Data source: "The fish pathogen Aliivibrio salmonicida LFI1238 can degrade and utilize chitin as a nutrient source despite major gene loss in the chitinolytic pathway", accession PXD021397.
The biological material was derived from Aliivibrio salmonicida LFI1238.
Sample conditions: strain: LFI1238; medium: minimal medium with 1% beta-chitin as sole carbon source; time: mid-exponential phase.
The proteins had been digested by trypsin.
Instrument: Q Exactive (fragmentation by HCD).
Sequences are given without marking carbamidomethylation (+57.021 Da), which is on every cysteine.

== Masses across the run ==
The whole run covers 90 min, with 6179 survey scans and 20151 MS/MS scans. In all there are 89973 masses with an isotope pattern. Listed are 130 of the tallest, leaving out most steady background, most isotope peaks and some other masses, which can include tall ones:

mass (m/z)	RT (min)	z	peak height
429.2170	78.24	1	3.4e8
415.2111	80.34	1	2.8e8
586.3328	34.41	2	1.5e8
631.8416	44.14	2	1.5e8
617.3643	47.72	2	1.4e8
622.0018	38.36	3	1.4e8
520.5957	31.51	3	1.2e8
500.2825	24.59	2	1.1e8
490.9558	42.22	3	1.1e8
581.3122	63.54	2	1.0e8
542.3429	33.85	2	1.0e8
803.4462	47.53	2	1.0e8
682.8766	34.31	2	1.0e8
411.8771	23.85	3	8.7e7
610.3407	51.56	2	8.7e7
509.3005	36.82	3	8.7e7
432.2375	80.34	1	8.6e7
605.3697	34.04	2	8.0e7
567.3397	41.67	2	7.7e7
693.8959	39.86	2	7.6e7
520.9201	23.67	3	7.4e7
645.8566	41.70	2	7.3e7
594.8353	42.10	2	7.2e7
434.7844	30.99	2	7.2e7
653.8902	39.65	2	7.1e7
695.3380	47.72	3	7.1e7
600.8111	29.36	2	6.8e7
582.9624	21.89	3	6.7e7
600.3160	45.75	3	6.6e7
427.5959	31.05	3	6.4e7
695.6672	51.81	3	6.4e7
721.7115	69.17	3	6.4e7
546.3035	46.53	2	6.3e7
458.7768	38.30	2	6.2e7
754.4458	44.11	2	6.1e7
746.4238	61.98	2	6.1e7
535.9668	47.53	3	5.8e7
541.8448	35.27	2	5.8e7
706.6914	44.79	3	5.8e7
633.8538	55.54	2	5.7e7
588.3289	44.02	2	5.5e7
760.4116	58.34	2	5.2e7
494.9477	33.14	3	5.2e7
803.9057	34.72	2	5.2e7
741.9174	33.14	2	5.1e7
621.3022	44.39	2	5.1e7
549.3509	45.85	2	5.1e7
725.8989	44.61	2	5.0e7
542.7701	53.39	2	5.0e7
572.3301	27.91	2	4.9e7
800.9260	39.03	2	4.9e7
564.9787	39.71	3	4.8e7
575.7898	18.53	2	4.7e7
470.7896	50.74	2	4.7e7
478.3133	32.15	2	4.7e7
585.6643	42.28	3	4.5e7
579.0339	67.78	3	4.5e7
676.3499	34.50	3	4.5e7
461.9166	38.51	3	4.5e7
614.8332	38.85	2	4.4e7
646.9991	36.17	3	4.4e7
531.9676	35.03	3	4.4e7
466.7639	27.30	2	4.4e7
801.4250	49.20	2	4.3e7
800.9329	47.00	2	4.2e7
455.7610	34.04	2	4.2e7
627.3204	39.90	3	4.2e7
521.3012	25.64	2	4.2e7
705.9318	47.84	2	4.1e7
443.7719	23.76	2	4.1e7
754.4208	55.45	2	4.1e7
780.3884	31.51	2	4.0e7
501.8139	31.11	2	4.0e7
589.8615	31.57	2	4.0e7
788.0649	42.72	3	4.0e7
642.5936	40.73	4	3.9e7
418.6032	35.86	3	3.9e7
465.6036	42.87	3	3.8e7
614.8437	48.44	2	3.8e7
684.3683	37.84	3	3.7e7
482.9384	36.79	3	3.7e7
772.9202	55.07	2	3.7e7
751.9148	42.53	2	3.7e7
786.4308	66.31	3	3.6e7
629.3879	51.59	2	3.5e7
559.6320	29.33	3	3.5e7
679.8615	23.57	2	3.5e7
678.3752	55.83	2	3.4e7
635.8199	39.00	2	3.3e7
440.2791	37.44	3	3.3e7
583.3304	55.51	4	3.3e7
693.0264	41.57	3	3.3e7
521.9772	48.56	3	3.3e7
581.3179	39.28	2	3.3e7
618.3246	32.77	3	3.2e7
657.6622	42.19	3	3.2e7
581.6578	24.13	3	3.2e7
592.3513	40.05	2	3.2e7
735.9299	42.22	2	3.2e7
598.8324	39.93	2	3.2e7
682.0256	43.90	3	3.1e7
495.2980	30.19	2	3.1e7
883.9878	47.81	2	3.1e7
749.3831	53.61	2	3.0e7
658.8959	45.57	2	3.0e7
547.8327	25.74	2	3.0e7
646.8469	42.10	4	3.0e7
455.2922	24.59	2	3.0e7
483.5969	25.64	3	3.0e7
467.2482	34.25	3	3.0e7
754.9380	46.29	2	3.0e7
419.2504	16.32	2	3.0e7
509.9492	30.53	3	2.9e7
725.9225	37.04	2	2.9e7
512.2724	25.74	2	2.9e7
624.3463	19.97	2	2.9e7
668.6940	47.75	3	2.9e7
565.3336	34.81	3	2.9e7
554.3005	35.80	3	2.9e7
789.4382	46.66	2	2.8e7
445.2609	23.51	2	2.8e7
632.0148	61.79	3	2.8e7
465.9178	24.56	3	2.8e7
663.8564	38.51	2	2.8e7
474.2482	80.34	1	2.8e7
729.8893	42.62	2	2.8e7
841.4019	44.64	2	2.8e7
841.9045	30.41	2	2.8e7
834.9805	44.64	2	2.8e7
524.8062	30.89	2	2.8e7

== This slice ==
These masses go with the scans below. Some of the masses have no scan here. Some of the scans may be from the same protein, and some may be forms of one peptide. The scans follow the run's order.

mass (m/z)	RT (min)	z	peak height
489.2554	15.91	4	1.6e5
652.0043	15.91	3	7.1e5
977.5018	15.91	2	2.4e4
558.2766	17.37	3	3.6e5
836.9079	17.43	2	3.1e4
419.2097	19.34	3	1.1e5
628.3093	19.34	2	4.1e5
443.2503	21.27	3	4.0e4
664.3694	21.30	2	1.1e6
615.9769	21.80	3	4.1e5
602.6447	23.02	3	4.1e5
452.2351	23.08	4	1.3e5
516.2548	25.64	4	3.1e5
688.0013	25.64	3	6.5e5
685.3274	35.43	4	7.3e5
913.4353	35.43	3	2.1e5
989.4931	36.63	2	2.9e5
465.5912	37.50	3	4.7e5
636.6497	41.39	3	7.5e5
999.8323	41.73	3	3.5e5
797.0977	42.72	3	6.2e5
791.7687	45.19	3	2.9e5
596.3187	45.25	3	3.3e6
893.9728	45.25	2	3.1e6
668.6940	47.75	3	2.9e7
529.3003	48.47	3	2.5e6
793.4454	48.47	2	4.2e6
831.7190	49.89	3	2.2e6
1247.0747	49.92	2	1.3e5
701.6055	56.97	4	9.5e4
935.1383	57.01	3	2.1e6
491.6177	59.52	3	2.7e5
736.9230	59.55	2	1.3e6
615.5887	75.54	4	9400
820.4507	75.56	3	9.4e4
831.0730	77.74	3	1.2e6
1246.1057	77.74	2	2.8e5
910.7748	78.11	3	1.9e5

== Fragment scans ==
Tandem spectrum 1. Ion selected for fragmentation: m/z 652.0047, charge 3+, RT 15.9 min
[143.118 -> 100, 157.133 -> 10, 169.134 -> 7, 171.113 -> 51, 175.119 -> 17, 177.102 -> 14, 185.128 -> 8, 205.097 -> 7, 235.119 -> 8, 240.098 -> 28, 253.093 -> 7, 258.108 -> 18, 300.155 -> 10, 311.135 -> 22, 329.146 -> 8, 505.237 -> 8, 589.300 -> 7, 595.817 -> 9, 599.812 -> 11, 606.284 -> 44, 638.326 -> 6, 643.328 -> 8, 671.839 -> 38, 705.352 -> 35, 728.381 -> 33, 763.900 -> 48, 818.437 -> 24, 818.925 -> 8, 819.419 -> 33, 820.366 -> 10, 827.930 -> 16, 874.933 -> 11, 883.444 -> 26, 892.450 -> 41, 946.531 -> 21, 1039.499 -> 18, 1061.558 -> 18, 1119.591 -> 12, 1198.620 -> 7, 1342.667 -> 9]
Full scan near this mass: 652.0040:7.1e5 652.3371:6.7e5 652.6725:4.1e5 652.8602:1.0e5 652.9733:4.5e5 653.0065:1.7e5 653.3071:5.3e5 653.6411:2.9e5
Peak assignments:
* 175.119 = y1 +R
* 505.237 = y4 +NSE
* 606.284 = y5 +T
* 705.352 = y6 +V
* 818.437 = y7 +L
* 946.531 = y8 +K
* 1061.558 = y9 +D
* 1198.620 = y10 +H
* 599.812 = y10++
* 643.328 = y11++ +S
* 1342.667 = y12 +G
* 671.839 = y12++
* 728.381 = y13++ +L
* 763.900 = y14++ +A
* 827.930 = y15++ +Q
* 892.450 = y16++ +E
* 171.113 = b2 +AV
* 300.155 = b3 +E
* 818.925 = y15-H2O++
* 819.419 = y15-NH3++
* 883.444 = y16-H2O++
* 143.118 = a2
* 157.133 = int(AL-CO)
* 185.128 = int(AL)
* 240.098 = int(EQ-H2O)
* 253.093 = int(HD)
* 258.108 = int(EQ)
* 311.135 = int(EQA-H2O)
* 329.146 = int(EQA)
Candidate peptides:
1) AVEQALGSHDKLVTNSER (prob. 99%)

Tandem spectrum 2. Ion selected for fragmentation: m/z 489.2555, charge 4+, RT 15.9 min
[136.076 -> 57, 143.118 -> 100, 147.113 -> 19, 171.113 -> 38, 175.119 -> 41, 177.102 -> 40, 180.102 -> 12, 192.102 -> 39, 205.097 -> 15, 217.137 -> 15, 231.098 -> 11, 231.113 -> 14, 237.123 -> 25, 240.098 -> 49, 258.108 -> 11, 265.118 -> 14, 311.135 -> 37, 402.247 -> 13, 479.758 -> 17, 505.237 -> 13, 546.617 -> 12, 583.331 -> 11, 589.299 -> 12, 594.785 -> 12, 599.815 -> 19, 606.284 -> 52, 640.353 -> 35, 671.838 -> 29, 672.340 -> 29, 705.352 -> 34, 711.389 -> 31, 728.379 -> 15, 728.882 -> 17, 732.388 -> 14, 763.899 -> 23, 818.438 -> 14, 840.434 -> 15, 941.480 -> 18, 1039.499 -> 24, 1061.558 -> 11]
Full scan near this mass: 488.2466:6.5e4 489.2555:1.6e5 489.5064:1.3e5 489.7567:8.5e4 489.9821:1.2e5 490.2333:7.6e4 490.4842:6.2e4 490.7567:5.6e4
Same neutral mass as scan 1, at another charge and at about the same time. Shared peaks include that scan's y5, y6, y7, y9, y10++, y12++, y13++ and y14++.
Peak assignments:
* 175.119 = y1 +R
* 505.237 = y4 +NSE
* 606.284 = y5 +T
* 705.352 = y6 +V
* 818.438 = y7 +L
* 1061.558 = y9 +DK
* 599.815 = y10++ +H
* 671.838 = y12++ +GS
* 728.379 = y13++ +L
* 763.899 = y14++ +A
* 171.113 = b2 +AV
* 143.118 = a2
* 672.340 = y12++ iso1
* 728.882 = y13++ iso1
Candidate peptides:
1) AVEQALGSHDKLVTNSER (prob. 99%)
Another precursor seems to contribute: YTGSITEAGGTIHR, charge 3, m/z 488.25; its peaks: b2 265.118, y5 583.331, y6 640.353, y7 711.389, y8 840.434, y9 941.480

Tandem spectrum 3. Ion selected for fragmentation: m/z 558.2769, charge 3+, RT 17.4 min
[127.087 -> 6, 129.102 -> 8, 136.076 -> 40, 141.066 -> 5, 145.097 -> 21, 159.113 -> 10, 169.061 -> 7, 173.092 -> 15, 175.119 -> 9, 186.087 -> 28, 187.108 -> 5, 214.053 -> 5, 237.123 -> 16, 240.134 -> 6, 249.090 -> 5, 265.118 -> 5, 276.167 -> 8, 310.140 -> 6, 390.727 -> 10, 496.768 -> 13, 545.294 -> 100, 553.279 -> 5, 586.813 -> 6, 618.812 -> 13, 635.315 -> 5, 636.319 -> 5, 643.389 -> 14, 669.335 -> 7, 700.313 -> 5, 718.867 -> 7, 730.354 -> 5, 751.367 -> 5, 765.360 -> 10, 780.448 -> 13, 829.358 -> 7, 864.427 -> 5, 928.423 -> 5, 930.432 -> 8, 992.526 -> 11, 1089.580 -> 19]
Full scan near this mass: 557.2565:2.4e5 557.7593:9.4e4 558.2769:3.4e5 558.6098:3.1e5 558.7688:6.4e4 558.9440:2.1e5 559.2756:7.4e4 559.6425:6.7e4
Peak assignments:
* 175.119 = y1 +R
* 643.389 = y7
* 780.448 = y8 +H
* 390.727 = y8++
* 992.526 = y10 +PD
* 496.768 = y10++
* 1089.580 = y11 +P
* 545.294 = y11++
* 618.812 = y12++ +M[+15.9949]
* 669.335 = y13++ +T
* 173.092 = b2 +AT
* 586.813 = y12-CH4SO++
* 145.097 = a2
* 237.123 = int(TY-CO)
* 249.090 = int(TM[+15.9949])
* 265.118 = int(TY)
* 310.140 = int(PPD)
* 136.076 = Y immonium
Candidate peptides:
1) ATYTM[+15.9949]PPDHGAAIVGR (prob. 99%)

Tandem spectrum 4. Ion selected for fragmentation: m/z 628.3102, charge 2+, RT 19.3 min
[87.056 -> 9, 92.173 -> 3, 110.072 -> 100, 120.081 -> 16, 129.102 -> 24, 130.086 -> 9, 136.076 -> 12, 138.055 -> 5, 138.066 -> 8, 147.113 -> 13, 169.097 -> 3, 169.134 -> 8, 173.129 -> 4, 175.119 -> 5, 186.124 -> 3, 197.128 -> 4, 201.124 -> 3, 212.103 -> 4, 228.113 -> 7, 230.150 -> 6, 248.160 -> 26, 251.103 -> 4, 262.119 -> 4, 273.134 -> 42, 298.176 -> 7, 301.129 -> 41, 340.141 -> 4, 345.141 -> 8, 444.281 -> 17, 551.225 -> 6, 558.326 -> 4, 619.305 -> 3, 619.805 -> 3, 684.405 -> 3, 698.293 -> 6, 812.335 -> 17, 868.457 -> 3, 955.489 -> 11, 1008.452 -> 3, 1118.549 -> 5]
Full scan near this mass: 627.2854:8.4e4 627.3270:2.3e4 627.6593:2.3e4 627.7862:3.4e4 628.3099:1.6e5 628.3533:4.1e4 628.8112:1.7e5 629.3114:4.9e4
Peak assignments:
* 147.113 = y1 +K
* 248.160 = y2 +T
* 444.281 = y4 +PV
* 558.326 = y5 +N
* 868.457 = y7 +YF
* 955.489 = y8 +S
* 1118.549 = y9 +Y
* 301.129 = b2 +HY
* 551.225 = b4 +SY
* 698.293 = b5 +F
* 812.335 = b6 +N
* 1008.452 = b8 +PV
* 129.102 = y1-H2O
* 130.086 = y1-NH3
* 230.150 = y2-H2O
* 273.134 = a2
* 619.305 = prec-H2O++
* 169.134 = int(PV-CO)
* 173.129 = int(VT-CO)
* 197.128 = int(PV)
* 201.124 = int(VT)
* 212.103 = int(NP)
* 251.103 = int(YS)
* 262.119 = int(FN)
* 298.176 = int(PVT)
* 87.056 = N immonium
* 110.072 = H immonium
* 120.081 = F immonium
* 136.076 = Y immonium
* 619.805 = prec-H2O++ iso1
Candidate peptides:
1) HYSYFNPVTK (prob. 99%)

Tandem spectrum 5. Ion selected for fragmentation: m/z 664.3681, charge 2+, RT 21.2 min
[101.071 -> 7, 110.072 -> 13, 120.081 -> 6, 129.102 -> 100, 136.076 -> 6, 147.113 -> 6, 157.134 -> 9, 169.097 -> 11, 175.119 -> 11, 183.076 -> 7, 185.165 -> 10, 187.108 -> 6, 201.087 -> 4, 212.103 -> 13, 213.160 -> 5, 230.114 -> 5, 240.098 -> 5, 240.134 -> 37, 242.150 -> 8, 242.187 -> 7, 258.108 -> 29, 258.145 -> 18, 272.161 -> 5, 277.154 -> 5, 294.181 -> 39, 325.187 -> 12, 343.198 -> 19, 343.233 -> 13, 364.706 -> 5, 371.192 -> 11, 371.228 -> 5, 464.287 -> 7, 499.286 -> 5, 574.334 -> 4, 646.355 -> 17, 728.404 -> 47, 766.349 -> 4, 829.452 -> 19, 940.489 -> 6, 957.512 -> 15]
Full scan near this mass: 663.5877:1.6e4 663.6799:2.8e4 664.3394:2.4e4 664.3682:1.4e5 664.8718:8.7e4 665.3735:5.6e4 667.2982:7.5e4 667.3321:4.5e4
Peak assignments:
* 175.119 = y1 +R
* 574.334 = y6
* 728.404 = y8 +PG
* 364.706 = y8++
* 829.452 = y9 +T
* 957.512 = y10 +Q
* 187.108 = b2 +VS
* 258.145 = b3 +A
* 371.228 = b4 +I
* 499.286 = b5 +Q
* 940.489 = y10-NH3
* 169.097 = b2-H2O
* 240.134 = b3-H2O
* 343.233 = a4
* 242.150 = int(GAL)
* 272.161 = int(SAI)
* 325.187 = int(IQT-H2O)
* 343.198 = int(IQT)
* 101.071 = Q immonium
Candidate peptides:
1) VSAIQTPGASGALR (prob. 99%)

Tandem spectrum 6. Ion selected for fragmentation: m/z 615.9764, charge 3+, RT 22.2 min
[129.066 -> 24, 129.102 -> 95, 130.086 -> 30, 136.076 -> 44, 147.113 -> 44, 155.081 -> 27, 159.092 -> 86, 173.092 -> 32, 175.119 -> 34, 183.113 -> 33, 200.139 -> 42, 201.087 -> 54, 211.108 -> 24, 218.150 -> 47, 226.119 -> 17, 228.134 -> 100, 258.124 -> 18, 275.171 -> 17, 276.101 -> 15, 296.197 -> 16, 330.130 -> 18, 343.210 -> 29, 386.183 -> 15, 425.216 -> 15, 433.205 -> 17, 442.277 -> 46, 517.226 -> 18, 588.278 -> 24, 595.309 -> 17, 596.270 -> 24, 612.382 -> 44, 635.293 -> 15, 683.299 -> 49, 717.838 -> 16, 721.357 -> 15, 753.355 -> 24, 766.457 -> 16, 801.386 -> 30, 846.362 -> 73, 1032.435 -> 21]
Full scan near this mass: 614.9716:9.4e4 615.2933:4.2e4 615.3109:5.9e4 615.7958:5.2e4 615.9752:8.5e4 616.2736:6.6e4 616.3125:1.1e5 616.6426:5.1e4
Peak assignments:
* 147.113 = y1 +K
* 218.150 = y2 +A
* 595.309 = y5 +DYV
* 717.838 = y12++
* 753.355 = y13++ +A
* 228.134 = b2 +IN
* 129.102 = y1-H2O
* 130.086 = y1-NH3
* 721.357 = y13-CH4SO++
* 801.386 = y14-NH3++
* 211.108 = b2-NH3
* 200.139 = a2
* 276.101 = int(AGM[+15.9949])
* 136.076 = Y immonium
Candidate peptides:
1) INIAGM[+15.9949]QEQHIDYVAK (prob. 90%)

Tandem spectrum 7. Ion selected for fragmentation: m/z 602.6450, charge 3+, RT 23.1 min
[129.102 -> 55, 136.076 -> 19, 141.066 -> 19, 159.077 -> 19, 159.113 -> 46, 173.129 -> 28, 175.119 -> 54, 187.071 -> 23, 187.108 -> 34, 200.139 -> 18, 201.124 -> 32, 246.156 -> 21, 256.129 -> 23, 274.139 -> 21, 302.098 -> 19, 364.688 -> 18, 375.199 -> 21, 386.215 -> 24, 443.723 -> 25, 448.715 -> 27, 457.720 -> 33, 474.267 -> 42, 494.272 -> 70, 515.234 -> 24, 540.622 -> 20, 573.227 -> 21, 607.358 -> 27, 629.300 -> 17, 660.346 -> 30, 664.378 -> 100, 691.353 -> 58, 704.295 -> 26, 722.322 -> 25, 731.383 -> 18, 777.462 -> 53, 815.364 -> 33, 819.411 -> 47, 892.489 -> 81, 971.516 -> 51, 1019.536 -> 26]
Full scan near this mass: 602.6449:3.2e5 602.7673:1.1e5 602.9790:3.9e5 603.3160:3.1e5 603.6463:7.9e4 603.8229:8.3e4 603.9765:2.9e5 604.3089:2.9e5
Peak assignments:
* 175.119 = y1 +R
* 494.272 = y4 +GVY
* 607.358 = y5 +I
* 664.378 = y6 +G
* 777.462 = y7 +L
* 892.489 = y8 +D
* 540.622 = y14+++
* 187.071 = b2 +AD
* 302.098 = b3 +D
* 573.227 = b5 +RD
* 815.364 = b7 +NK
* 457.720 = b8++ +V
* 515.234 = b9++ +D
* 448.715 = b8-H2O++
* 159.077 = a2
* 136.076 = Y immonium
Candidate peptides:
1) ADDRDNKVDLGIGVYR (prob. 99%)

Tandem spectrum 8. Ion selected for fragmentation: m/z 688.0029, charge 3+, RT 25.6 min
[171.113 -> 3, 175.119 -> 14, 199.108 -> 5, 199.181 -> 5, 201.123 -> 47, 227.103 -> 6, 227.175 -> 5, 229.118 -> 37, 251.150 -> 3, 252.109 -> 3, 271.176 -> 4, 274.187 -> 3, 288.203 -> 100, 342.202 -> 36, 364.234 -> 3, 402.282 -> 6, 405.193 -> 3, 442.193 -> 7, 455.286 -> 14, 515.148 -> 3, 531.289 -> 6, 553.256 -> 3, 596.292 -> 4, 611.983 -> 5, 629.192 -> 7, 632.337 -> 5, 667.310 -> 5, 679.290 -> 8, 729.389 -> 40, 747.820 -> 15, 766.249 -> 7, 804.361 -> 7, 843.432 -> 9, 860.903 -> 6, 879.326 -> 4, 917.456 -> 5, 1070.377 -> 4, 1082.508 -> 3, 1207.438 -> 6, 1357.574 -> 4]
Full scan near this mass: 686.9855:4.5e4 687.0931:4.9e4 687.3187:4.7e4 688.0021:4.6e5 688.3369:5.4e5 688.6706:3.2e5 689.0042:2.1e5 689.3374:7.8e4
Peak assignments:
* 175.119 = y1 +R
* 288.203 = y2 +I
* 531.289 = y5 +GAD
* 632.337 = y6 +T
* 729.389 = y7 +P
* 843.432 = y8 +N
* 1357.574 = y12
* 679.290 = y12++
* 747.820 = y13++ +H
* 804.361 = y14++ +L
* 860.903 = y15++ +L
* 229.118 = b2 +DI
* 342.202 = b3 +I
* 455.286 = b4 +L
* 1082.508 = b9
* 667.310 = b11++ +HN
* 271.176 = y2-NH3
* 201.123 = a2
* 171.113 = int(PT-CO)
* 199.108 = int(PT)
* 199.181 = int(II-CO)
* 227.175 = int(II)
* 251.150 = int(LH)
* 252.109 = int(HN)
* 364.234 = int(LLH)
* 442.193 = int(PTGAD)
* 515.148 = int(HGCC)
Candidate peptides:
1) DIILLHGCCHNPTGADIR (prob. 99%)

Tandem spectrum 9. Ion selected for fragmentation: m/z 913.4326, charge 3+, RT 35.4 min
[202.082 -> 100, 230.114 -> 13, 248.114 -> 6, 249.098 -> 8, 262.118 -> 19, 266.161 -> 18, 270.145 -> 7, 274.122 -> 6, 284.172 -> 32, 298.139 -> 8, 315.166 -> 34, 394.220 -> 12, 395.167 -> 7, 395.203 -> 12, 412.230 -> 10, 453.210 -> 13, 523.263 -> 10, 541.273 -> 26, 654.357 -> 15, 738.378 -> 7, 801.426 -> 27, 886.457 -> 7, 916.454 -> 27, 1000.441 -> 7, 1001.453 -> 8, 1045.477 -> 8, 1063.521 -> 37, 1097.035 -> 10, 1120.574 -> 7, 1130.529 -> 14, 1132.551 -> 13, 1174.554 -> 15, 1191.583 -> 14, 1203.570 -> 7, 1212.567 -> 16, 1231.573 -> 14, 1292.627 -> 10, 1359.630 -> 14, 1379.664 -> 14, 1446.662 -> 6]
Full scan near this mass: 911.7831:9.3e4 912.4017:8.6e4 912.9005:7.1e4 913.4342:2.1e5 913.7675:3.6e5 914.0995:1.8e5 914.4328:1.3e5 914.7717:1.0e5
Peak assignments:
* 284.172 = y2 +HK
* 412.230 = y3 +Q
* 541.273 = y4 +E
* 654.357 = y5 +I
* 801.426 = y6 +F
* 916.454 = y7 +D
* 1063.521 = y8 +F
* 1191.583 = y9 +Q
* 1292.627 = y10 +T
* 1379.664 = y11 +S
* 1097.035 = y18++
* 1132.551 = y19++ +A
* 1212.567 = y20++ +C
* 202.082 = b2 +SN
* 315.166 = b3 +L
* 886.457 = b8
* 1130.529 = b10 +DE
* 1231.573 = b11 +T
* 1359.630 = b12 +Q
* 1446.662 = b13 +S
* 266.161 = y2-H2O
* 394.220 = y3-H2O
* 395.203 = y3-NH3
* 523.263 = y4-H2O
* 1174.554 = y9-NH3
* 1203.570 = y20-H2O++
* 298.139 = b3-NH3
* 230.114 = int(TQ)
* 274.122 = int(LC)
* 395.167 = int(EQH)
Candidate peptides:
1) SNLCAALRDETQSTQFDFIEQHK (prob. 99%)

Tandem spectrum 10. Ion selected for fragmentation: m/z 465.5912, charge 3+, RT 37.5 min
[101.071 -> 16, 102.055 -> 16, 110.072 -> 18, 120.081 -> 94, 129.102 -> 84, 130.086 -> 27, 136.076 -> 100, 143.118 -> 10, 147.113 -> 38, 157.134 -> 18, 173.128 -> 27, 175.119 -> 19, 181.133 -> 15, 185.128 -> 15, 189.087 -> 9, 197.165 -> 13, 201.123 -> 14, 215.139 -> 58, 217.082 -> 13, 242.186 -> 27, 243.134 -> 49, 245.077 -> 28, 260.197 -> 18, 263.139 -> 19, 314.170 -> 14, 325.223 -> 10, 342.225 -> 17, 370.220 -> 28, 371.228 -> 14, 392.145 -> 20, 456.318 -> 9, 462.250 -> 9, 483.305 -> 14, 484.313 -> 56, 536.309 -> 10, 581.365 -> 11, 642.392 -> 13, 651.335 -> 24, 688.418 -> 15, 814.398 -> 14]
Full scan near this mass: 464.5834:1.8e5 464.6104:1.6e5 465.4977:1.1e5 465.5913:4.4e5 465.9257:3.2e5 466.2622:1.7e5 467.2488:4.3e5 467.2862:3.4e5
Peak assignments:
* 147.113 = y1 +K
* 260.197 = y2 +I
* 536.309 = y4 +EF
* 651.335 = y5 +D
* 814.398 = y6 +Y
* 242.186 = b2 +KL
* 371.228 = b3 +E
* 484.313 = b4 +L
* 581.365 = b5 +P
* 129.102 = y1-H2O
* 130.086 = y1-NH3
* 456.318 = a4
* 215.139 = int(LE-CO)
* 217.082 = int(DE-CO)
* 243.134 = int(LE)
* 245.077 = int(DE)
* 392.145 = int(DEF)
* 102.055 = E immonium
* 120.081 = F immonium
* 136.076 = Y immonium
Candidate peptides:
1) KLELPYDEFIK (prob. 99%)

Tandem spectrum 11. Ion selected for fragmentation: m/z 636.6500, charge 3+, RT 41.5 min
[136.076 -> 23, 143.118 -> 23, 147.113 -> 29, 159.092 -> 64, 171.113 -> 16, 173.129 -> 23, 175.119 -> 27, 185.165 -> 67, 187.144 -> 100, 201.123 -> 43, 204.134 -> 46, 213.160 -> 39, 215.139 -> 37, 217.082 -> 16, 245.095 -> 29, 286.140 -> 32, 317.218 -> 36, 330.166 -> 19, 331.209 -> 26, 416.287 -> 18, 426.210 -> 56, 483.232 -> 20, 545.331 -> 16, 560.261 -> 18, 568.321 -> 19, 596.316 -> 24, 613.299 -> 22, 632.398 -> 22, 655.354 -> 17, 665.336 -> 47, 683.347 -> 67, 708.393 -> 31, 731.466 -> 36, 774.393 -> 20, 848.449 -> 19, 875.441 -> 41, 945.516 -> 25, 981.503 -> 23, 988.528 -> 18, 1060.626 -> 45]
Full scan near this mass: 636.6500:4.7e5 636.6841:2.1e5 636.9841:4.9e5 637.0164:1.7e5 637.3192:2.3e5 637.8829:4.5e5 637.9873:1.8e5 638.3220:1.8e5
Peak assignments:
* 147.113 = y1 +K
* 204.134 = y2 +G
* 317.218 = y3 +L
* 416.287 = y4 +V
* 545.331 = y5 +E
* 708.393 = y6 +Y
* 981.503 = y8 +SW
* 613.299 = y10++ +PM[+15.9949]
* 426.210 = b4
* 483.232 = b5 +G
* 596.316 = b6 +I
* 683.347 = b7 +S
* 665.336 = b7-H2O
* 568.321 = a6
* 655.354 = a7
* 143.118 = int(GI-CO)
* 171.113 = int(GI)
* 173.129 = int(IS-CO)
* 185.165 = int(VL-CO)
* 201.123 = int(IS)
* 213.160 = int(VL)
* 245.095 = int(PM[+15.9949])
* 286.140 = int(N[+0.9840]GI)
* 136.076 = Y immonium
* 159.092 = W immonium
Candidate peptides:
1) RPGN[+0.9840]GISPM[+15.9949]SWYEVLGK (prob. 95%)

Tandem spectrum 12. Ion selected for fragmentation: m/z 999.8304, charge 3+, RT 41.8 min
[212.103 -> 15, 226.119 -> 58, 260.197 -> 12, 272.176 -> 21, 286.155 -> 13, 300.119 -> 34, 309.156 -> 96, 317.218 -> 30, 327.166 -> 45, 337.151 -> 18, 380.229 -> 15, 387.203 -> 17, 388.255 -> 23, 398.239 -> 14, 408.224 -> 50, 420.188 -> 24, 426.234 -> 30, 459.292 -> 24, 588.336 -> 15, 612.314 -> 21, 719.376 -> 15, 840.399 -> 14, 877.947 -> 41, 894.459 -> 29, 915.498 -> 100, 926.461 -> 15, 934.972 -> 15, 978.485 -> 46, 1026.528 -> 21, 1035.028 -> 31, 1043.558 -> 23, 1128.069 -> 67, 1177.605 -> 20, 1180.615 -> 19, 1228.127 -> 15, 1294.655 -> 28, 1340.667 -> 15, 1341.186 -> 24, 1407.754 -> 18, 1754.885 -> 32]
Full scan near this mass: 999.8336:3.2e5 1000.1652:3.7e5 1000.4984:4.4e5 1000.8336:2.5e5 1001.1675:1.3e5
Peak assignments:
* 260.197 = y2 +LK
* 317.218 = y3 +G
* 388.255 = y4 +A
* 459.292 = y5 +A
* 588.336 = y6 +E
* 719.376 = y7 +M
* 915.498 = y9 +PV
* 1043.558 = y10 +Q
* 1180.615 = y11 +H
* 1294.655 = y12 +N
* 1407.754 = y13 +I
* 1754.885 = y16 +PSY
* 877.947 = y16++
* 934.972 = y17++ +N
* 978.485 = y18++ +S
* 1035.028 = y19++ +I
* 1128.069 = y20++ +W
* 1177.605 = y21++ +V
* 1228.127 = y22++ +T
* 286.155 = y6-NH3++
* 1026.528 = y10-NH3
* 926.461 = y17-NH3++
* 300.119 = b3-H2O
* 212.103 = int(NP)
* 226.119 = int(QP)
* 327.166 = int(PGAT)
* 387.203 = int(TVW)
* 426.234 = int(PGATV)
* 612.314 = int(PGATVW)
Candidate peptides:
1) STEPGATVWISNPSYINHQPVMEAAGLK (prob. 99%)

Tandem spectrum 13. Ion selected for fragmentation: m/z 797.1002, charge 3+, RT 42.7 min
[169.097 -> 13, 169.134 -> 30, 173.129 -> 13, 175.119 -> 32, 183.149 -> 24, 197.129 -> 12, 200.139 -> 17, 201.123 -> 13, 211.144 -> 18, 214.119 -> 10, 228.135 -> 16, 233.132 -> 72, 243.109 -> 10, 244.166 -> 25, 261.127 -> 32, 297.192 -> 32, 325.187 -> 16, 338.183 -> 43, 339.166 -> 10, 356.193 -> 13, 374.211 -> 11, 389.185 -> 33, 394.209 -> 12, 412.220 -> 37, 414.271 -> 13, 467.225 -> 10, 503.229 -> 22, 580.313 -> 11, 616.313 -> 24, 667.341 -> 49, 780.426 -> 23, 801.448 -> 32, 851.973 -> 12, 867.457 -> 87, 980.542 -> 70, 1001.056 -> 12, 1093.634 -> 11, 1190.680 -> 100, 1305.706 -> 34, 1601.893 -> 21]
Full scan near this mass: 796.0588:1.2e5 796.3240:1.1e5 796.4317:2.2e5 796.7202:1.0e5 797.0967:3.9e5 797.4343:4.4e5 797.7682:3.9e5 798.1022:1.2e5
Peak assignments:
* 175.119 = y1 +R
* 338.183 = y2 +Y
* 467.225 = y3 +E
* 580.313 = y4 +I
* 667.341 = y5 +S
* 780.426 = y6 +L
* 867.457 = y7 +S
* 980.542 = y8 +L
* 1093.634 = y9 +I
* 1190.680 = y10 +P
* 1305.706 = y11 +D
* 1601.893 = y14 +PAK
* 801.448 = y14++
* 851.973 = y15++ +T
* 1001.056 = y18++ +NIA
* 261.127 = b2 +M[+15.9949]L
* 389.185 = b3 +Q
* 503.229 = b4 +N
* 616.313 = b5 +I
* 197.129 = b2-CH4SO
* 325.187 = b3-CH4SO
* 233.132 = a2
* 169.097 = int(PA)
* 173.129 = int(LS-CO)
* 183.149 = int(PI-CO)
* 200.139 = int(AK)
* 201.123 = int(LS)
* 211.144 = int(PI)
* 228.135 = int(NI)
* 243.109 = int(QN)
* 297.192 = int(PAK)
* 356.193 = int(LQN)
* 412.220 = int(PAKD)
Candidate peptides:
1) M[+15.9949]LQNIATPAKDPILSLSIEYR (prob. 99%)

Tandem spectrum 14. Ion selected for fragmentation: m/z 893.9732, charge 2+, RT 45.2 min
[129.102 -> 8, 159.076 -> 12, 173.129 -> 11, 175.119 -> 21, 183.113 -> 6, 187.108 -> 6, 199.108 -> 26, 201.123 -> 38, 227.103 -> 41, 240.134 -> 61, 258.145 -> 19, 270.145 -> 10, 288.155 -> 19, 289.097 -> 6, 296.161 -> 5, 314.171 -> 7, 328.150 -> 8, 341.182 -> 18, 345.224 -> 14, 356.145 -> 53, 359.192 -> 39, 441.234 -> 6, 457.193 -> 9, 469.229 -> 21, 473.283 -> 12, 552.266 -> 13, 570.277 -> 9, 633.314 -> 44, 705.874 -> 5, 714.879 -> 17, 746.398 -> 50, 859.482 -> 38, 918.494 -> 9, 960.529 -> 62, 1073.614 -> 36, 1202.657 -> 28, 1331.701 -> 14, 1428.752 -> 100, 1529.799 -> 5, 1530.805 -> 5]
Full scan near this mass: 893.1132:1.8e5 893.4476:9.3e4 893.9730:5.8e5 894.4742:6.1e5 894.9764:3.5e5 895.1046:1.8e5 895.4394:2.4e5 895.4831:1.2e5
Peak assignments:
* 175.119 = y1 +R
* 345.224 = y3 +GI
* 473.283 = y4 +Q
* 633.314 = y5 +C
* 746.398 = y6 +L
* 859.482 = y7 +L
* 960.529 = y8 +T
* 1073.614 = y9 +L
* 1202.657 = y10 +E
* 1331.701 = y11 +E
* 1428.752 = y12 +P
* 714.879 = y12++
* 1529.799 = y13 +T
* 159.076 = b2 +AS
* 258.145 = b3 +V
* 359.192 = b4 +T
* 705.874 = y12-H2O++
* 240.134 = b3-H2O
* 341.182 = b4-H2O
* 173.129 = int(VT-CO)
* 183.113 = int(VT-H2O)
* 187.108 = int(SV)
* 199.108 = int(TP)
* 201.123 = int(VT)
* 227.103 = int(PE)
* 270.145 = int(SVT-H2O)
* 288.155 = int(SVT)
* 289.097 = int(CQ)
* 328.150 = int(TPE)
* 356.145 = int(PEE)
* 457.193 = int(TPEE)
* 469.229 = int(PEEL)
* 570.277 = int(PEELT)
* 1530.805 = y13 iso1
Candidate peptides:
1) ASVTPEELTLLCQGIR (prob. 99%)

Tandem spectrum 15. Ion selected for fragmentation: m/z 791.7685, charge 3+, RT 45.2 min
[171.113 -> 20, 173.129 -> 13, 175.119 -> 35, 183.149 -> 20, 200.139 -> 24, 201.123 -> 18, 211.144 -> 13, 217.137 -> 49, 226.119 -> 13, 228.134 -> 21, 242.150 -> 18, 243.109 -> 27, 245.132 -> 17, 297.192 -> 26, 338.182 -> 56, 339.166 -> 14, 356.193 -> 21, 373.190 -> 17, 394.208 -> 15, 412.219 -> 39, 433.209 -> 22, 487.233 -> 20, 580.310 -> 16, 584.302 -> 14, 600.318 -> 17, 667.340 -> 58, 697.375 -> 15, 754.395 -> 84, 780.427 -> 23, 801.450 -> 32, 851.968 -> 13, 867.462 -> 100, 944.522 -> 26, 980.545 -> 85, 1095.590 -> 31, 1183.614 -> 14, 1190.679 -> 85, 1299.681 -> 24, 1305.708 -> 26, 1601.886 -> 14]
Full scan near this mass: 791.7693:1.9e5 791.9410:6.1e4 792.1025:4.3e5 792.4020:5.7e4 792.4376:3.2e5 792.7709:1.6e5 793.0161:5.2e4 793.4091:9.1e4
Against scan 13, the neutral mass is about 16.00 Da lighter. The peaks in common include that scan's y6, y7, y8, y10, y11, y14, y14++ and y15++. Shifted by that mass: that scan's b2 to 245.132, b3 to 373.190, b4 to 487.233, b5 to 600.318.
Peak assignments:
* 175.119 = y1 +R
* 338.182 = y2 +Y
* 580.310 = y4 +IE
* 667.340 = y5 +S
* 780.427 = y6 +L
* 867.462 = y7 +S
* 980.545 = y8 +L
* 1190.679 = y10 +PI
* 1305.708 = y11 +D
* 1601.886 = y14 +PAK
* 801.450 = y14++
* 851.968 = y15++ +T
* 245.132 = b2 +ML
* 373.190 = b3 +Q
* 487.233 = b4 +N
* 600.318 = b5 +I
* 1183.614 = b11
* 697.375 = b13++ +PI
* 754.395 = b7-H2O
* 217.137 = a2
* 173.129 = int(LS-CO)
* 183.149 = int(PI-CO)
* 200.139 = int(AK)
* 201.123 = int(LS)
* 211.144 = int(PI)
* 228.134 = int(NI)
* 242.150 = int(LQ)
* 243.109 = int(QN)
* 297.192 = int(PAK)
* 356.193 = int(LQN)
* 412.219 = int(PAKD)
Candidate peptides:
1) MLQNIATPAKDPILSLSIEYR (prob. 99%)

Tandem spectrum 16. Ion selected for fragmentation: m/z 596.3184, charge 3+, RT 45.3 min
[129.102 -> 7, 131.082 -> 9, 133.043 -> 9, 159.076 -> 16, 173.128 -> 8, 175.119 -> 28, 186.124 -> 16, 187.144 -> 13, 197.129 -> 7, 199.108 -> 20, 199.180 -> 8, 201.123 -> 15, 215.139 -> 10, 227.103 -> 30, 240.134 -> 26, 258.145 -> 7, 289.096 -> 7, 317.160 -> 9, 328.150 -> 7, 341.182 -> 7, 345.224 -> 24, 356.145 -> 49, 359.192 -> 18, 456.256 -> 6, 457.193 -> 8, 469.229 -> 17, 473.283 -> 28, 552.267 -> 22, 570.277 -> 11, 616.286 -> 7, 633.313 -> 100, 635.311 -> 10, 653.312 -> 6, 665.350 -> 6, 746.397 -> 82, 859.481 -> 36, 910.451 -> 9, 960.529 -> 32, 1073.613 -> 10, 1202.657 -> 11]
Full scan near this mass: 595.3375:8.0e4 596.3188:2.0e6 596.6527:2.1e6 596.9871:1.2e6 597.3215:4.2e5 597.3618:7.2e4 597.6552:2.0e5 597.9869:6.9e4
The same neutral mass as scan 14, in a different charge state and at about the same time. Recurring here: scan 14's y3, y4, y5, y6, y7, y8, y9 and y10.
Peak assignments:
* 175.119 = y1 +R
* 345.224 = y3 +GI
* 473.283 = y4 +Q
* 633.313 = y5 +C
* 317.160 = y5++
* 746.397 = y6 +L
* 859.481 = y7 +L
* 960.529 = y8 +T
* 1073.613 = y9 +L
* 1202.657 = y10 +E
* 159.076 = b2 +AS
* 258.145 = b3 +V
* 359.192 = b4 +T
* 456.256 = y4-NH3
* 616.286 = y5-NH3
* 240.134 = b3-H2O
* 341.182 = b4-H2O
* 910.451 = b9-H2O
* 131.082 = a2
* 173.128 = int(VT-CO)
* 187.144 = int(LT-CO)
* 197.129 = int(LT-H2O)
* 199.108 = int(TP)
* 201.123 = int(VT)
* 215.139 = int(LT)
* 227.103 = int(PE)
* 289.096 = int(CQ)
* 328.150 = int(TPE)
* 356.145 = int(PEE)
* 457.193 = int(TPEE)
* 469.229 = int(PEEL)
* 570.277 = int(PEELT)
* 133.043 = C(cam) immonium
Candidate peptides:
1) ASVTPEELTLLCQGIR (prob. 99%)

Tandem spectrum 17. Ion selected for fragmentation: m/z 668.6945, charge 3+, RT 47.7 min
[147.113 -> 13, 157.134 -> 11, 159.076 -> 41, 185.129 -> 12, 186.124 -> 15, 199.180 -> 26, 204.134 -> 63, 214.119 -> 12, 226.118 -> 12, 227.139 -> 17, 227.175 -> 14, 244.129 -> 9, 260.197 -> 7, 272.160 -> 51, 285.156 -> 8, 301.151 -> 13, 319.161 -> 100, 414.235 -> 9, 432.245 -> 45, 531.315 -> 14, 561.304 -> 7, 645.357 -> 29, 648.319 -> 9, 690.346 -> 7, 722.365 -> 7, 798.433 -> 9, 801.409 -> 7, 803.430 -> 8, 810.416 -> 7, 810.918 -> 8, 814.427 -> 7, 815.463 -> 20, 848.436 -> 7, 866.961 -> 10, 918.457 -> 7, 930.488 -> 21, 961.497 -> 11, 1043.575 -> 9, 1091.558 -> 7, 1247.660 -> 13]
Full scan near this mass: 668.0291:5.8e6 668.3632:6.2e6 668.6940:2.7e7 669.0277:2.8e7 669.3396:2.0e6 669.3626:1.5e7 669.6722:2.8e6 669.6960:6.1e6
Peak assignments:
* 147.113 = y1 +K
* 159.076 = b2 +TG
* 301.151 = b4 +AA
Candidate peptides:
1) TGAAMVIAANIEIAM[+15.9949]NAKAK (prob. 70%)
2) SALLEDKGFLDGLNVINGK at M+1 (prob. 10%)
3) TGAAM[+15.9949]VIAANIEIAMNAKAK (prob. 5%)

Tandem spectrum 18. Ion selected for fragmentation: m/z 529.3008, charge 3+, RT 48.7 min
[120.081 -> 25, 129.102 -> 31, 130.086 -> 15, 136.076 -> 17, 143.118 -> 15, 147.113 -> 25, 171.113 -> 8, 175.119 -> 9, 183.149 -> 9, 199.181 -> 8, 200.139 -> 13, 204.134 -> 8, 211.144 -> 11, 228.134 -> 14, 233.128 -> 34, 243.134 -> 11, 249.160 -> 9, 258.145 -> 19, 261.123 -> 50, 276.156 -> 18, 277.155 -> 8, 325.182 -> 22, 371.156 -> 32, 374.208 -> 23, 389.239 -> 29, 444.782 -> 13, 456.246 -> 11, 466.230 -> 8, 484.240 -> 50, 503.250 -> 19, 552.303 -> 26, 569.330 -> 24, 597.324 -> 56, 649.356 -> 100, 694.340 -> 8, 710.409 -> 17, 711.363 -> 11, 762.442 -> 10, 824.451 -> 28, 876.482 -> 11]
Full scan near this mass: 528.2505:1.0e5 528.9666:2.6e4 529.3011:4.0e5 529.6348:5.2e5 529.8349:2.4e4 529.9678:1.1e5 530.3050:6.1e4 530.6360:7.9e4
Peak assignments:
* 147.113 = y1 +K
* 276.156 = y2 +E
* 389.239 = y3 +L
* 552.303 = y4 +Y
* 649.356 = y5 +P
* 325.182 = y5++
* 762.442 = y6 +L
* 876.482 = y7 +N
* 211.144 = b2 +IP
* 484.240 = b5 +SGE
* 597.324 = b6 +L
* 710.409 = b7 +L
* 824.451 = b8 +N
* 129.102 = y1-H2O
* 130.086 = y1-NH3
* 258.145 = y2-H2O
* 466.230 = b5-H2O
* 183.149 = a2
* 456.246 = a5
* 569.330 = a6
* 200.139 = int(LN-CO)
* 228.134 = int(LN)
* 233.128 = int(PY-CO)
* 243.134 = int(EL)
* 249.160 = int(YL-CO)
* 261.123 = int(PY)
* 277.155 = int(YL)
* 371.156 = int(PSGE)
* 374.208 = int(LPY)
* 503.250 = int(PYLE)
* 136.076 = Y immonium
Candidate peptides:
1) IPSGELLNLPYLEK (prob. 99%)

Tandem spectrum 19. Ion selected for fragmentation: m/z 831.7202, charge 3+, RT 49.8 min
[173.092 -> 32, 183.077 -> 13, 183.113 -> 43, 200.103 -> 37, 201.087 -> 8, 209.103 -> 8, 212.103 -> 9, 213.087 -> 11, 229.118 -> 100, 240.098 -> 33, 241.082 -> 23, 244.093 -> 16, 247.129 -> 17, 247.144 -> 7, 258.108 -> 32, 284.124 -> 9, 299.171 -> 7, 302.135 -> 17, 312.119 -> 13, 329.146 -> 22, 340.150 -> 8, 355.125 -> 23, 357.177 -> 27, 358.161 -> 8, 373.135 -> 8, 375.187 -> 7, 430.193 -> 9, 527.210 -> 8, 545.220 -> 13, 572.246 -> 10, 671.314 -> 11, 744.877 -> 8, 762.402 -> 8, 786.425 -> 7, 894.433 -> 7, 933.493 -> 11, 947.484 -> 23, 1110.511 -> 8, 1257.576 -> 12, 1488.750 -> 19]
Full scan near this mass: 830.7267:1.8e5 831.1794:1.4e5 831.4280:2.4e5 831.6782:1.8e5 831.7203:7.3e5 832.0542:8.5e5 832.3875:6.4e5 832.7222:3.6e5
Peak assignments:
* 247.129 = y2 +EV
* 375.187 = y3 +Q
* 173.092 = b2 +TA
* 302.135 = b3 +E
* 430.193 = b4 +Q
* 545.220 = b5 +D
* 229.118 = y2-H2O
* 357.177 = y3-H2O
* 358.161 = y3-NH3
* 284.124 = b3-H2O
* 527.210 = b5-H2O
* 299.171 = int(VAQ)
* 329.146 = int(AEQ)
* 355.125 = int(EQD-H2O)
* 373.135 = int(EQD)
Candidate peptides:
1) TAEQDFSEDQLIAHSEFVAQEV (prob. 90%)

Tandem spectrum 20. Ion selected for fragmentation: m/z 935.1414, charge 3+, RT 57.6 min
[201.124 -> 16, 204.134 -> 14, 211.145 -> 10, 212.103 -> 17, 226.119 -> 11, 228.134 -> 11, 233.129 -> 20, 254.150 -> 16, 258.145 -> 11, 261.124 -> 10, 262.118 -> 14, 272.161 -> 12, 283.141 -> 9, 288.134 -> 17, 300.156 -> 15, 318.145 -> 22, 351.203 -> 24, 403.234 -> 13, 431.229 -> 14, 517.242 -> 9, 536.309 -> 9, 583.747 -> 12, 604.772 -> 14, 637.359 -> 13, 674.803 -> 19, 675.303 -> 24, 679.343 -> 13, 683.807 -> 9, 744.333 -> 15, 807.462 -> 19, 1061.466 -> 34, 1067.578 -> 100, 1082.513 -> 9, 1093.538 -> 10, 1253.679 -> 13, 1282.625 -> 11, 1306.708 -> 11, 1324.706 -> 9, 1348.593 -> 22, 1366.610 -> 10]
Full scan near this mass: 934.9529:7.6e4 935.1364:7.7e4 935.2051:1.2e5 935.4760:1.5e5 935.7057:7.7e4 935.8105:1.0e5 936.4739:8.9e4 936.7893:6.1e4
Peak assignments:
* 536.309 = y4
* 637.359 = y5 +T
* 807.462 = y7 +GI
* 1067.578 = y9 +PY
* 1253.679 = y11 +SV
* 1324.706 = y12 +A
* 744.333 = b7
* 1061.466 = b10 +PGY
* 604.772 = b11++ +F
* 1366.610 = b13 +AS
* 683.807 = b13++
* 258.145 = y2-H2O
* 1306.708 = y12-H2O
* 1348.593 = b13-H2O
* 674.803 = b13-H2O++
* 201.124 = int(SI)
* 233.129 = int(PY-CO)
* 254.150 = int(ASI-H2O)
* 261.124 = int(PY)
* 272.161 = int(ASI)
* 318.145 = int(PGY)
* 431.229 = int(PYGI)
* 679.343 = int(PYGITF)
* 675.303 = b13-H2O++ iso1
Candidate peptides:
1) IGFSDHSPGYFASIASVPYGITFIEK (prob. 90%)

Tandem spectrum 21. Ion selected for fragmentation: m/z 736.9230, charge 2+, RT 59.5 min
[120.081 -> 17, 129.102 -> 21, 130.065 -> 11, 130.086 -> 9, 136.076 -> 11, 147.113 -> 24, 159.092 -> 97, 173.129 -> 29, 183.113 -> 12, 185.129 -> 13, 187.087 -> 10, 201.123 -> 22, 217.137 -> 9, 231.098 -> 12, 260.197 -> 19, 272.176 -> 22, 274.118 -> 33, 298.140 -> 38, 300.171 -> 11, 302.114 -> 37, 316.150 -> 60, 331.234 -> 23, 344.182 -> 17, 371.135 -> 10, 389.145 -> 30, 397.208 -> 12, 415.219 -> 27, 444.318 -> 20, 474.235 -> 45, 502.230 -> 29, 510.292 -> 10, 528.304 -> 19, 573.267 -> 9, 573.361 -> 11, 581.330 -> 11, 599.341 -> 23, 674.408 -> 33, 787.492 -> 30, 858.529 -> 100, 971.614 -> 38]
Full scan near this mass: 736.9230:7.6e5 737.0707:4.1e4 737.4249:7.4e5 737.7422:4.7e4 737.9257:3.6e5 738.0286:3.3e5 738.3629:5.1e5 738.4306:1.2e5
Peak assignments:
* 147.113 = y1 +K
* 260.197 = y2 +L
* 331.234 = y3 +A
* 444.318 = y4 +L
* 573.361 = y5 +E
* 674.408 = y6 +T
* 787.492 = y7 +I
* 858.529 = y8 +A
* 971.614 = y9 +I
* 201.123 = b2 +LS
* 316.150 = b3 +D
* 502.230 = b4 +W
* 129.102 = y1-H2O
* 130.086 = y1-NH3
* 183.113 = b2-H2O
* 298.140 = b3-H2O
* 173.129 = a2
* 474.235 = a4
* 185.129 = int(IA)
* 231.098 = int(TE)
* 272.176 = int(WI-CO)
* 274.118 = int(DW-CO)
* 300.171 = int(WI)
* 302.114 = int(DW)
* 344.182 = int(ITE)
* 371.135 = int(SDW-H2O)
* 389.145 = int(SDW)
* 415.219 = int(AITE)
* 159.092 = W immonium
Candidate peptides:
1) LSDWIAITELALK (prob. 99%)

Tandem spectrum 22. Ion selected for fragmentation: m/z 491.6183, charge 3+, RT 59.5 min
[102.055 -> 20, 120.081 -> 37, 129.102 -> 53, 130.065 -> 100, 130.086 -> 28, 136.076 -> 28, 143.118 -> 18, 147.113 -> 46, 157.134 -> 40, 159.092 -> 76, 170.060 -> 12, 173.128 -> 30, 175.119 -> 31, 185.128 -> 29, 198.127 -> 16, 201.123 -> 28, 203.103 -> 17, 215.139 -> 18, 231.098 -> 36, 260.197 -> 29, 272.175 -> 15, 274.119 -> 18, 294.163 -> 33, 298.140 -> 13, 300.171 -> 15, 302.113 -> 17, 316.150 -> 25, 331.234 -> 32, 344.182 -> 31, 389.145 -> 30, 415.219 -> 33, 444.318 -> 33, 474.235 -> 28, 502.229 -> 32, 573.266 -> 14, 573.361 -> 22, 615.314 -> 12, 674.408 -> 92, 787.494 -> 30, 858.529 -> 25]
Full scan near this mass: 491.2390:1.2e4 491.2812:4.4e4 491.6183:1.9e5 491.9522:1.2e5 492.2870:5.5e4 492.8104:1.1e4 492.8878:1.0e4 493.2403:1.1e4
The same neutral mass as scan 21, at another charge and at about the same time. Shared peaks include scan 21's y1, y2, y3, y4, y5, y6, y7 and y8.
Peak assignments:
* 147.113 = y1 +K
* 260.197 = y2 +L
* 331.234 = y3 +A
* 444.318 = y4 +L
* 573.361 = y5 +E
* 674.408 = y6 +T
* 787.494 = y7 +I
* 858.529 = y8 +A
* 201.123 = b2 +LS
* 316.150 = b3 +D
* 502.229 = b4 +W
* 615.314 = b5 +I
* 129.102 = y1-H2O
* 130.086 = y1-NH3
* 298.140 = b3-H2O
* 173.128 = a2
* 474.235 = a4
* 157.134 = int(IA-CO)
* 185.128 = int(IA)
* 203.103 = int(TE-CO)
* 215.139 = int(IT)
* 231.098 = int(TE)
* 272.175 = int(WI-CO)
* 274.119 = int(DW-CO)
* 300.171 = int(WI)
* 302.113 = int(DW)
* 344.182 = int(ITE)
* 389.145 = int(SDW)
* 415.219 = int(AITE)
* 102.055 = E immonium
* 159.092 = W immonium
Candidate peptides:
1) LSDWIAITELALK (prob. 99%)

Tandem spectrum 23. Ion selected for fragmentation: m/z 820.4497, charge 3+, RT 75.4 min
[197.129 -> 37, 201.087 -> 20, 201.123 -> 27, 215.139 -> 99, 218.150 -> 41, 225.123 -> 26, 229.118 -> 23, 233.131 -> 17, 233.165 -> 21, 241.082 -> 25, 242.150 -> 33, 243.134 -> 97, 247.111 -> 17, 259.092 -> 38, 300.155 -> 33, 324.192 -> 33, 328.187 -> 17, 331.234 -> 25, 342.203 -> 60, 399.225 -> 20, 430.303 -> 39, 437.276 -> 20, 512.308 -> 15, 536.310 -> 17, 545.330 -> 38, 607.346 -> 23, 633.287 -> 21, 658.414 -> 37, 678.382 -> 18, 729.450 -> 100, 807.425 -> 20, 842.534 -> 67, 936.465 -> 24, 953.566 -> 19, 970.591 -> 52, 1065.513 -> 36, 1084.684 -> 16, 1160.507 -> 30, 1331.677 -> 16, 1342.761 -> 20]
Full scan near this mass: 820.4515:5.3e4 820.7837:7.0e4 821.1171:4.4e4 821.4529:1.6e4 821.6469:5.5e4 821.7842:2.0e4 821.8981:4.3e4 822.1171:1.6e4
Peak assignments:
* 218.150 = y2 +AK
* 331.234 = y3 +L
* 430.303 = y4 +V
* 545.330 = y5 +D
* 658.414 = y6 +L
* 729.450 = y7 +A
* 842.534 = y8 +L
* 970.591 = y9 +Q
* 243.134 = b2 +EI
* 342.203 = b3 +V
* 201.123 = y2-NH3
* 953.566 = y9-NH3
* 225.123 = b2-H2O
* 324.192 = b3-H2O
* 437.276 = b4-H2O
* 215.139 = a2
* 229.118 = int(VE)
* 241.082 = int(EE-H2O)
* 242.150 = int(IQ)
* 259.092 = int(EE)
* 300.155 = int(ALD)
* 328.187 = int(LDV)
* 399.225 = int(ALDV)
Candidate peptides:
1) EIVISTGM[+15.9949]ATVEEIQLALDVLAK (prob. 90%)
Another precursor seems to contribute: LFQEDPETEAIVM[+15.9949]IGEIGGTAEEEAAEFIK, charge 4, m/z 821.40; its peaks: y4 536.310, y5 607.346, b5 633.287, y6 678.382, y7 807.425, y8 936.465, y9 1065.513, b10 1160.507

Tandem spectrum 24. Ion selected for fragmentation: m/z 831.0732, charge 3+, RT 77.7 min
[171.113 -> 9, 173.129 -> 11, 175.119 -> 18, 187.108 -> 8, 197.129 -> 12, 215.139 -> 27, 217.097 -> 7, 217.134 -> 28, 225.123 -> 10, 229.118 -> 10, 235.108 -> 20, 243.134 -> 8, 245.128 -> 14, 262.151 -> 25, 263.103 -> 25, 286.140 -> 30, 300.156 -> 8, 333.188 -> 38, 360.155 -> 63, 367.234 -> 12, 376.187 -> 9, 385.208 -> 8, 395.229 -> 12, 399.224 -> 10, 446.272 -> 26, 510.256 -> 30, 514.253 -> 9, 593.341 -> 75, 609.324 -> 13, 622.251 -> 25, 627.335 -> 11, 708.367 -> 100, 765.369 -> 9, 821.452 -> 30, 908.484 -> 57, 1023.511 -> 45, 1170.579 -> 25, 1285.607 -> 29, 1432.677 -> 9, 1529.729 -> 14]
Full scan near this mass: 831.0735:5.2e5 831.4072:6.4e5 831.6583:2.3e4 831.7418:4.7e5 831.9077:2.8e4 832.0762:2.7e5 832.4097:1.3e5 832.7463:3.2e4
Peak assignments:
* 175.119 = y1 +R
* 262.151 = y2 +S
* 333.188 = y3 +A
* 446.272 = y4 +L
* 593.341 = y5 +F
* 708.367 = y6 +D
* 821.452 = y7 +I
* 908.484 = y8 +S
* 1023.511 = y9 +D
* 1170.579 = y10 +F
* 1285.607 = y11 +D
* 1432.677 = y12 +F
* 1529.729 = y13 +P
* 765.369 = y13++
* 243.134 = b2 +EI
* 300.156 = b3 +G
* 627.335 = b6 +LDV
* 245.128 = y2-NH3
* 225.123 = b2-H2O
* 395.229 = b4-H2O
* 510.256 = b5-H2O
* 609.324 = b6-H2O
* 215.139 = a2
* 171.113 = int(IG)
* 217.097 = int(FS-H2O)
* 229.118 = int(LD)
* 235.108 = int(FS)
* 263.103 = int(FD)
* 286.140 = int(GLD)
* 360.155 = int(PFD)
* 376.187 = int(IDF)
* 385.208 = int(GLDV)
* 399.224 = int(IGLD)
* 622.251 = int(PFDFD)
Candidate peptides:
1) EIGLDVFSTPFDFDSIDFLASR (prob. 99%)

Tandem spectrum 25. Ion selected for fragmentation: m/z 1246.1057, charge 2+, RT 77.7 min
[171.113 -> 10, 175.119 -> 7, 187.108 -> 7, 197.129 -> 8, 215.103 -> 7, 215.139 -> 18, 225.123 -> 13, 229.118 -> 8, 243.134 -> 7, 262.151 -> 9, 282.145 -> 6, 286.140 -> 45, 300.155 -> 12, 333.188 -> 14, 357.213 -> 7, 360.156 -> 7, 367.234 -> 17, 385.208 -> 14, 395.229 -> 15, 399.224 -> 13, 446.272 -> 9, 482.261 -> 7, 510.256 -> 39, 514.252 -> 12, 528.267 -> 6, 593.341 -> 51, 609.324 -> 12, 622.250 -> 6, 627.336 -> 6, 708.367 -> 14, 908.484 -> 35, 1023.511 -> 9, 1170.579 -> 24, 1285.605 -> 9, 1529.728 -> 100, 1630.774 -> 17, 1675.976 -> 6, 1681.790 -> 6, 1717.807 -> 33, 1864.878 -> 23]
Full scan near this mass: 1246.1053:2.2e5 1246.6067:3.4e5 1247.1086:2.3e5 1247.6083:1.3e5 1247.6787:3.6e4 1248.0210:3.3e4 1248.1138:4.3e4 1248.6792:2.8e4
The same neutral mass as scan 24, in a different charge state and at about the same time. The peaks in common include that scan's y4, y5, y6, y8, y9, y10, y11 and y13.
Peak assignments:
* 175.119 = y1 +R
* 262.151 = y2 +S
* 333.188 = y3 +A
* 446.272 = y4 +L
* 593.341 = y5 +F
* 708.367 = y6 +D
* 908.484 = y8 +SI
* 1023.511 = y9 +D
* 1170.579 = y10 +F
* 1285.605 = y11 +D
* 1529.728 = y13 +PF
* 1630.774 = y14 +T
* 1717.807 = y15 +S
* 1864.878 = y16 +F
* 243.134 = b2 +EI
* 300.155 = b3 +G
* 528.267 = b5 +LD
* 627.336 = b6 +V
* 225.123 = b2-H2O
* 282.145 = b3-H2O
* 395.229 = b4-H2O
* 510.256 = b5-H2O
* 609.324 = b6-H2O
* 215.139 = a2
* 171.113 = int(IG)
* 187.108 = int(DV-CO)
* 215.103 = int(DV)
* 229.118 = int(LD)
* 286.140 = int(GLD)
* 360.156 = int(PFD)
* 385.208 = int(GLDV)
* 399.224 = int(IGLD)
* 622.250 = int(PFDFD)
Candidate peptides:
1) EIGLDVFSTPFDFDSIDFLASR (prob. 99%)

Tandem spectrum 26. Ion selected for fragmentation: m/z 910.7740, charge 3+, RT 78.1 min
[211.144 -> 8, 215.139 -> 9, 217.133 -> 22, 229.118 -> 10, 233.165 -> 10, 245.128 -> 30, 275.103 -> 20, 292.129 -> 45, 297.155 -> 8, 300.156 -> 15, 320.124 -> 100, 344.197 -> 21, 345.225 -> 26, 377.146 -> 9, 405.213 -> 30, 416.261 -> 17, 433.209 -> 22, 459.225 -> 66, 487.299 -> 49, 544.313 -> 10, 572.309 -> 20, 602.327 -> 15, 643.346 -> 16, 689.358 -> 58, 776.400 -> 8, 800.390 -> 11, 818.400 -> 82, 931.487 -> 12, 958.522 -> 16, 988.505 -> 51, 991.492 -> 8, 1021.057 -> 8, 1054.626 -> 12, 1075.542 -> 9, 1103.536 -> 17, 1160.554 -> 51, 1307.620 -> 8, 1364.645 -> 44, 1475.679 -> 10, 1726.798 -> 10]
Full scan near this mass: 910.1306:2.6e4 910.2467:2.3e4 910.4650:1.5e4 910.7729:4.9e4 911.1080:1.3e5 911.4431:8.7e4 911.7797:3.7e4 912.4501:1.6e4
Peak assignments:
* 345.225 = y3 +GLR
* 416.261 = y4 +A
* 487.299 = y5 +A
* 602.327 = y6 +D
* 689.358 = y7 +S
* 818.400 = y8 +E
* 931.487 = y9 +L
* 988.505 = y10 +G
* 1103.536 = y11 +D
* 1160.554 = y12 +G
* 1307.620 = y13 +F
* 1364.645 = y14 +G
* 1726.798 = y17 +AYQ
* 320.124 = b3 +N[+0.9840]GF
* 433.209 = b4 +I
* 776.400 = b7 +PFV
* 1075.542 = b10 +DIA
* 800.390 = y8-H2O
* 1475.679 = y15-NH3
* 292.129 = a3
* 405.213 = a4
* 211.144 = int(IP)
* 217.133 = int(PF-CO)
* 229.118 = int(DI)
* 245.128 = int(PF)
* 300.156 = int(DIA)
* 344.197 = int(PFV)
* 377.146 = int(GFGD)
* 459.225 = int(PFVD)
* 572.309 = int(PFVDI)
* 643.346 = int(PFVDIA)
Candidate peptides:
1) N[+0.9840]GFIPFVDIAYQGFGDGLESDAAGLR (prob. 95%)

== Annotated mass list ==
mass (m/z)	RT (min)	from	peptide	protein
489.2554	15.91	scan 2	AVEQALGSHDKLVTNSER	neuB
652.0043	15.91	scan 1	AVEQALGSHDKLVTNSER	neuB
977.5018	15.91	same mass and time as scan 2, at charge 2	AVEQALGSHDKLVTNSER	neuB
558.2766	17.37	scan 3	ATYTM[+15.9949]PPDHGAAIVGR	Amino acid biosynthesis aminotransferase (B6ES58)
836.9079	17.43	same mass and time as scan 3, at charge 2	ATYTM[+15.9949]PPDHGAAIVGR	Amino acid biosynthesis aminotransferase (B6ES58)
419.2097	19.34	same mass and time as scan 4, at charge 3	HYSYFNPVTK	Amino acid biosynthesis aminotransferase (B6ES58)
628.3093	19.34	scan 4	HYSYFNPVTK	Amino acid biosynthesis aminotransferase (B6ES58)
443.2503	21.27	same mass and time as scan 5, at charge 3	VSAIQTPGASGALR	Amino acid biosynthesis aminotransferase (B6ES58)
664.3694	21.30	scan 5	VSAIQTPGASGALR	Amino acid biosynthesis aminotransferase (B6ES58)
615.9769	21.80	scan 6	INIAGM[+15.9949]QEQHIDYVAK	Amino acid biosynthesis aminotransferase (B6ES58)
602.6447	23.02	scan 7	ADDRDNKVDLGIGVYR	Amino acid biosynthesis aminotransferase (B6ES58)
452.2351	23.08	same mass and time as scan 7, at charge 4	ADDRDNKVDLGIGVYR	Amino acid biosynthesis aminotransferase (B6ES58)
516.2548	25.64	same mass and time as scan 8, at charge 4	DIILLHGCCHNPTGADIR	Amino acid biosynthesis aminotransferase (B6ES58)
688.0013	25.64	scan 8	DIILLHGCCHNPTGADIR	Amino acid biosynthesis aminotransferase (B6ES58)
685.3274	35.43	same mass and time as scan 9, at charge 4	SNLCAALRDETQSTQFDFIEQHK	Amino acid biosynthesis aminotransferase (B6ES58)
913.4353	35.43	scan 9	SNLCAALRDETQSTQFDFIEQHK	Amino acid biosynthesis aminotransferase (B6ES58)
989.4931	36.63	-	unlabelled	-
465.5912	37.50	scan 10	KLELPYDEFIK	neuB
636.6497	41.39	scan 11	RPGN[+0.9840]GISPM[+15.9949]SWYEVLGK	neuB
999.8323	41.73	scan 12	STEPGATVWISNPSYINHQPVMEAAGLK	Amino acid biosynthesis aminotransferase (B6ES58)
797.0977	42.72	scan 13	M[+15.9949]LQNIATPAKDPILSLSIEYR	Amino acid biosynthesis aminotransferase (B6ES58)
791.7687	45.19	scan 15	MLQNIATPAKDPILSLSIEYR	Amino acid biosynthesis aminotransferase (B6ES58)
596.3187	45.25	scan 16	ASVTPEELTLLCQGIR	neuB
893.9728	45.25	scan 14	ASVTPEELTLLCQGIR	neuB
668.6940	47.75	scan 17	TGAAMVIAANIEIAM[+15.9949]NAKAK (uncertain)	Amino acid biosynthesis aminotransferase (B6ES58), if the peptide is right
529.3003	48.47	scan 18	IPSGELLNLPYLEK	neuB
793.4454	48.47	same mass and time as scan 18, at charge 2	IPSGELLNLPYLEK	neuB
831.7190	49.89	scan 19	TAEQDFSEDQLIAHSEFVAQEV	neuB
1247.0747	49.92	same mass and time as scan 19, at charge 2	TAEQDFSEDQLIAHSEFVAQEV	neuB
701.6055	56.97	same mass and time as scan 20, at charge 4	IGFSDHSPGYFASIASVPYGITFIEK	neuB
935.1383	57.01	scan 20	IGFSDHSPGYFASIASVPYGITFIEK	neuB
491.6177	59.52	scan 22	LSDWIAITELALK	Amino acid biosynthesis aminotransferase (B6ES58)
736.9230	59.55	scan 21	LSDWIAITELALK	Amino acid biosynthesis aminotransferase (B6ES58)
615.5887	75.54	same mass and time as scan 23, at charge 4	EIVISTGM[+15.9949]ATVEEIQLALDVLAK	neuB
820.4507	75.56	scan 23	EIVISTGM[+15.9949]ATVEEIQLALDVLAK	neuB
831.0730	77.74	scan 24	EIGLDVFSTPFDFDSIDFLASR	neuB
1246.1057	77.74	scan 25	EIGLDVFSTPFDFDSIDFLASR	neuB
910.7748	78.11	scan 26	N[+0.9840]GFIPFVDIAYQGFGDGLESDAAGLR	Amino acid biosynthesis aminotransferase (B6ES58)

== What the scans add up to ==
- Scans 1, 2, 10, 11, 14, 16, 18, 19, 20, 23, 24 and 25: 9 peptides of Sialic acid synthase NeuB (neuB, B6EHB9). These scans cover residues 73-83, 90-111, 118-131, 141-163, 204-229, 244-277 and 308-346 of its 346 residues.
- Scans 3, 4, 5, 6, 7, 8, 9, 12, 13, 15, 21, 22 and 26: 11 peptides of Amino acid biosynthesis aminotransferase (VSAL_II0789, B6ES58). These scans cover residues 1-37, 92-105, 113-140, 143-152, 170-226, 278-293, 320-342 and 372-387 of its 395 residues. Scan 17 may belong here too.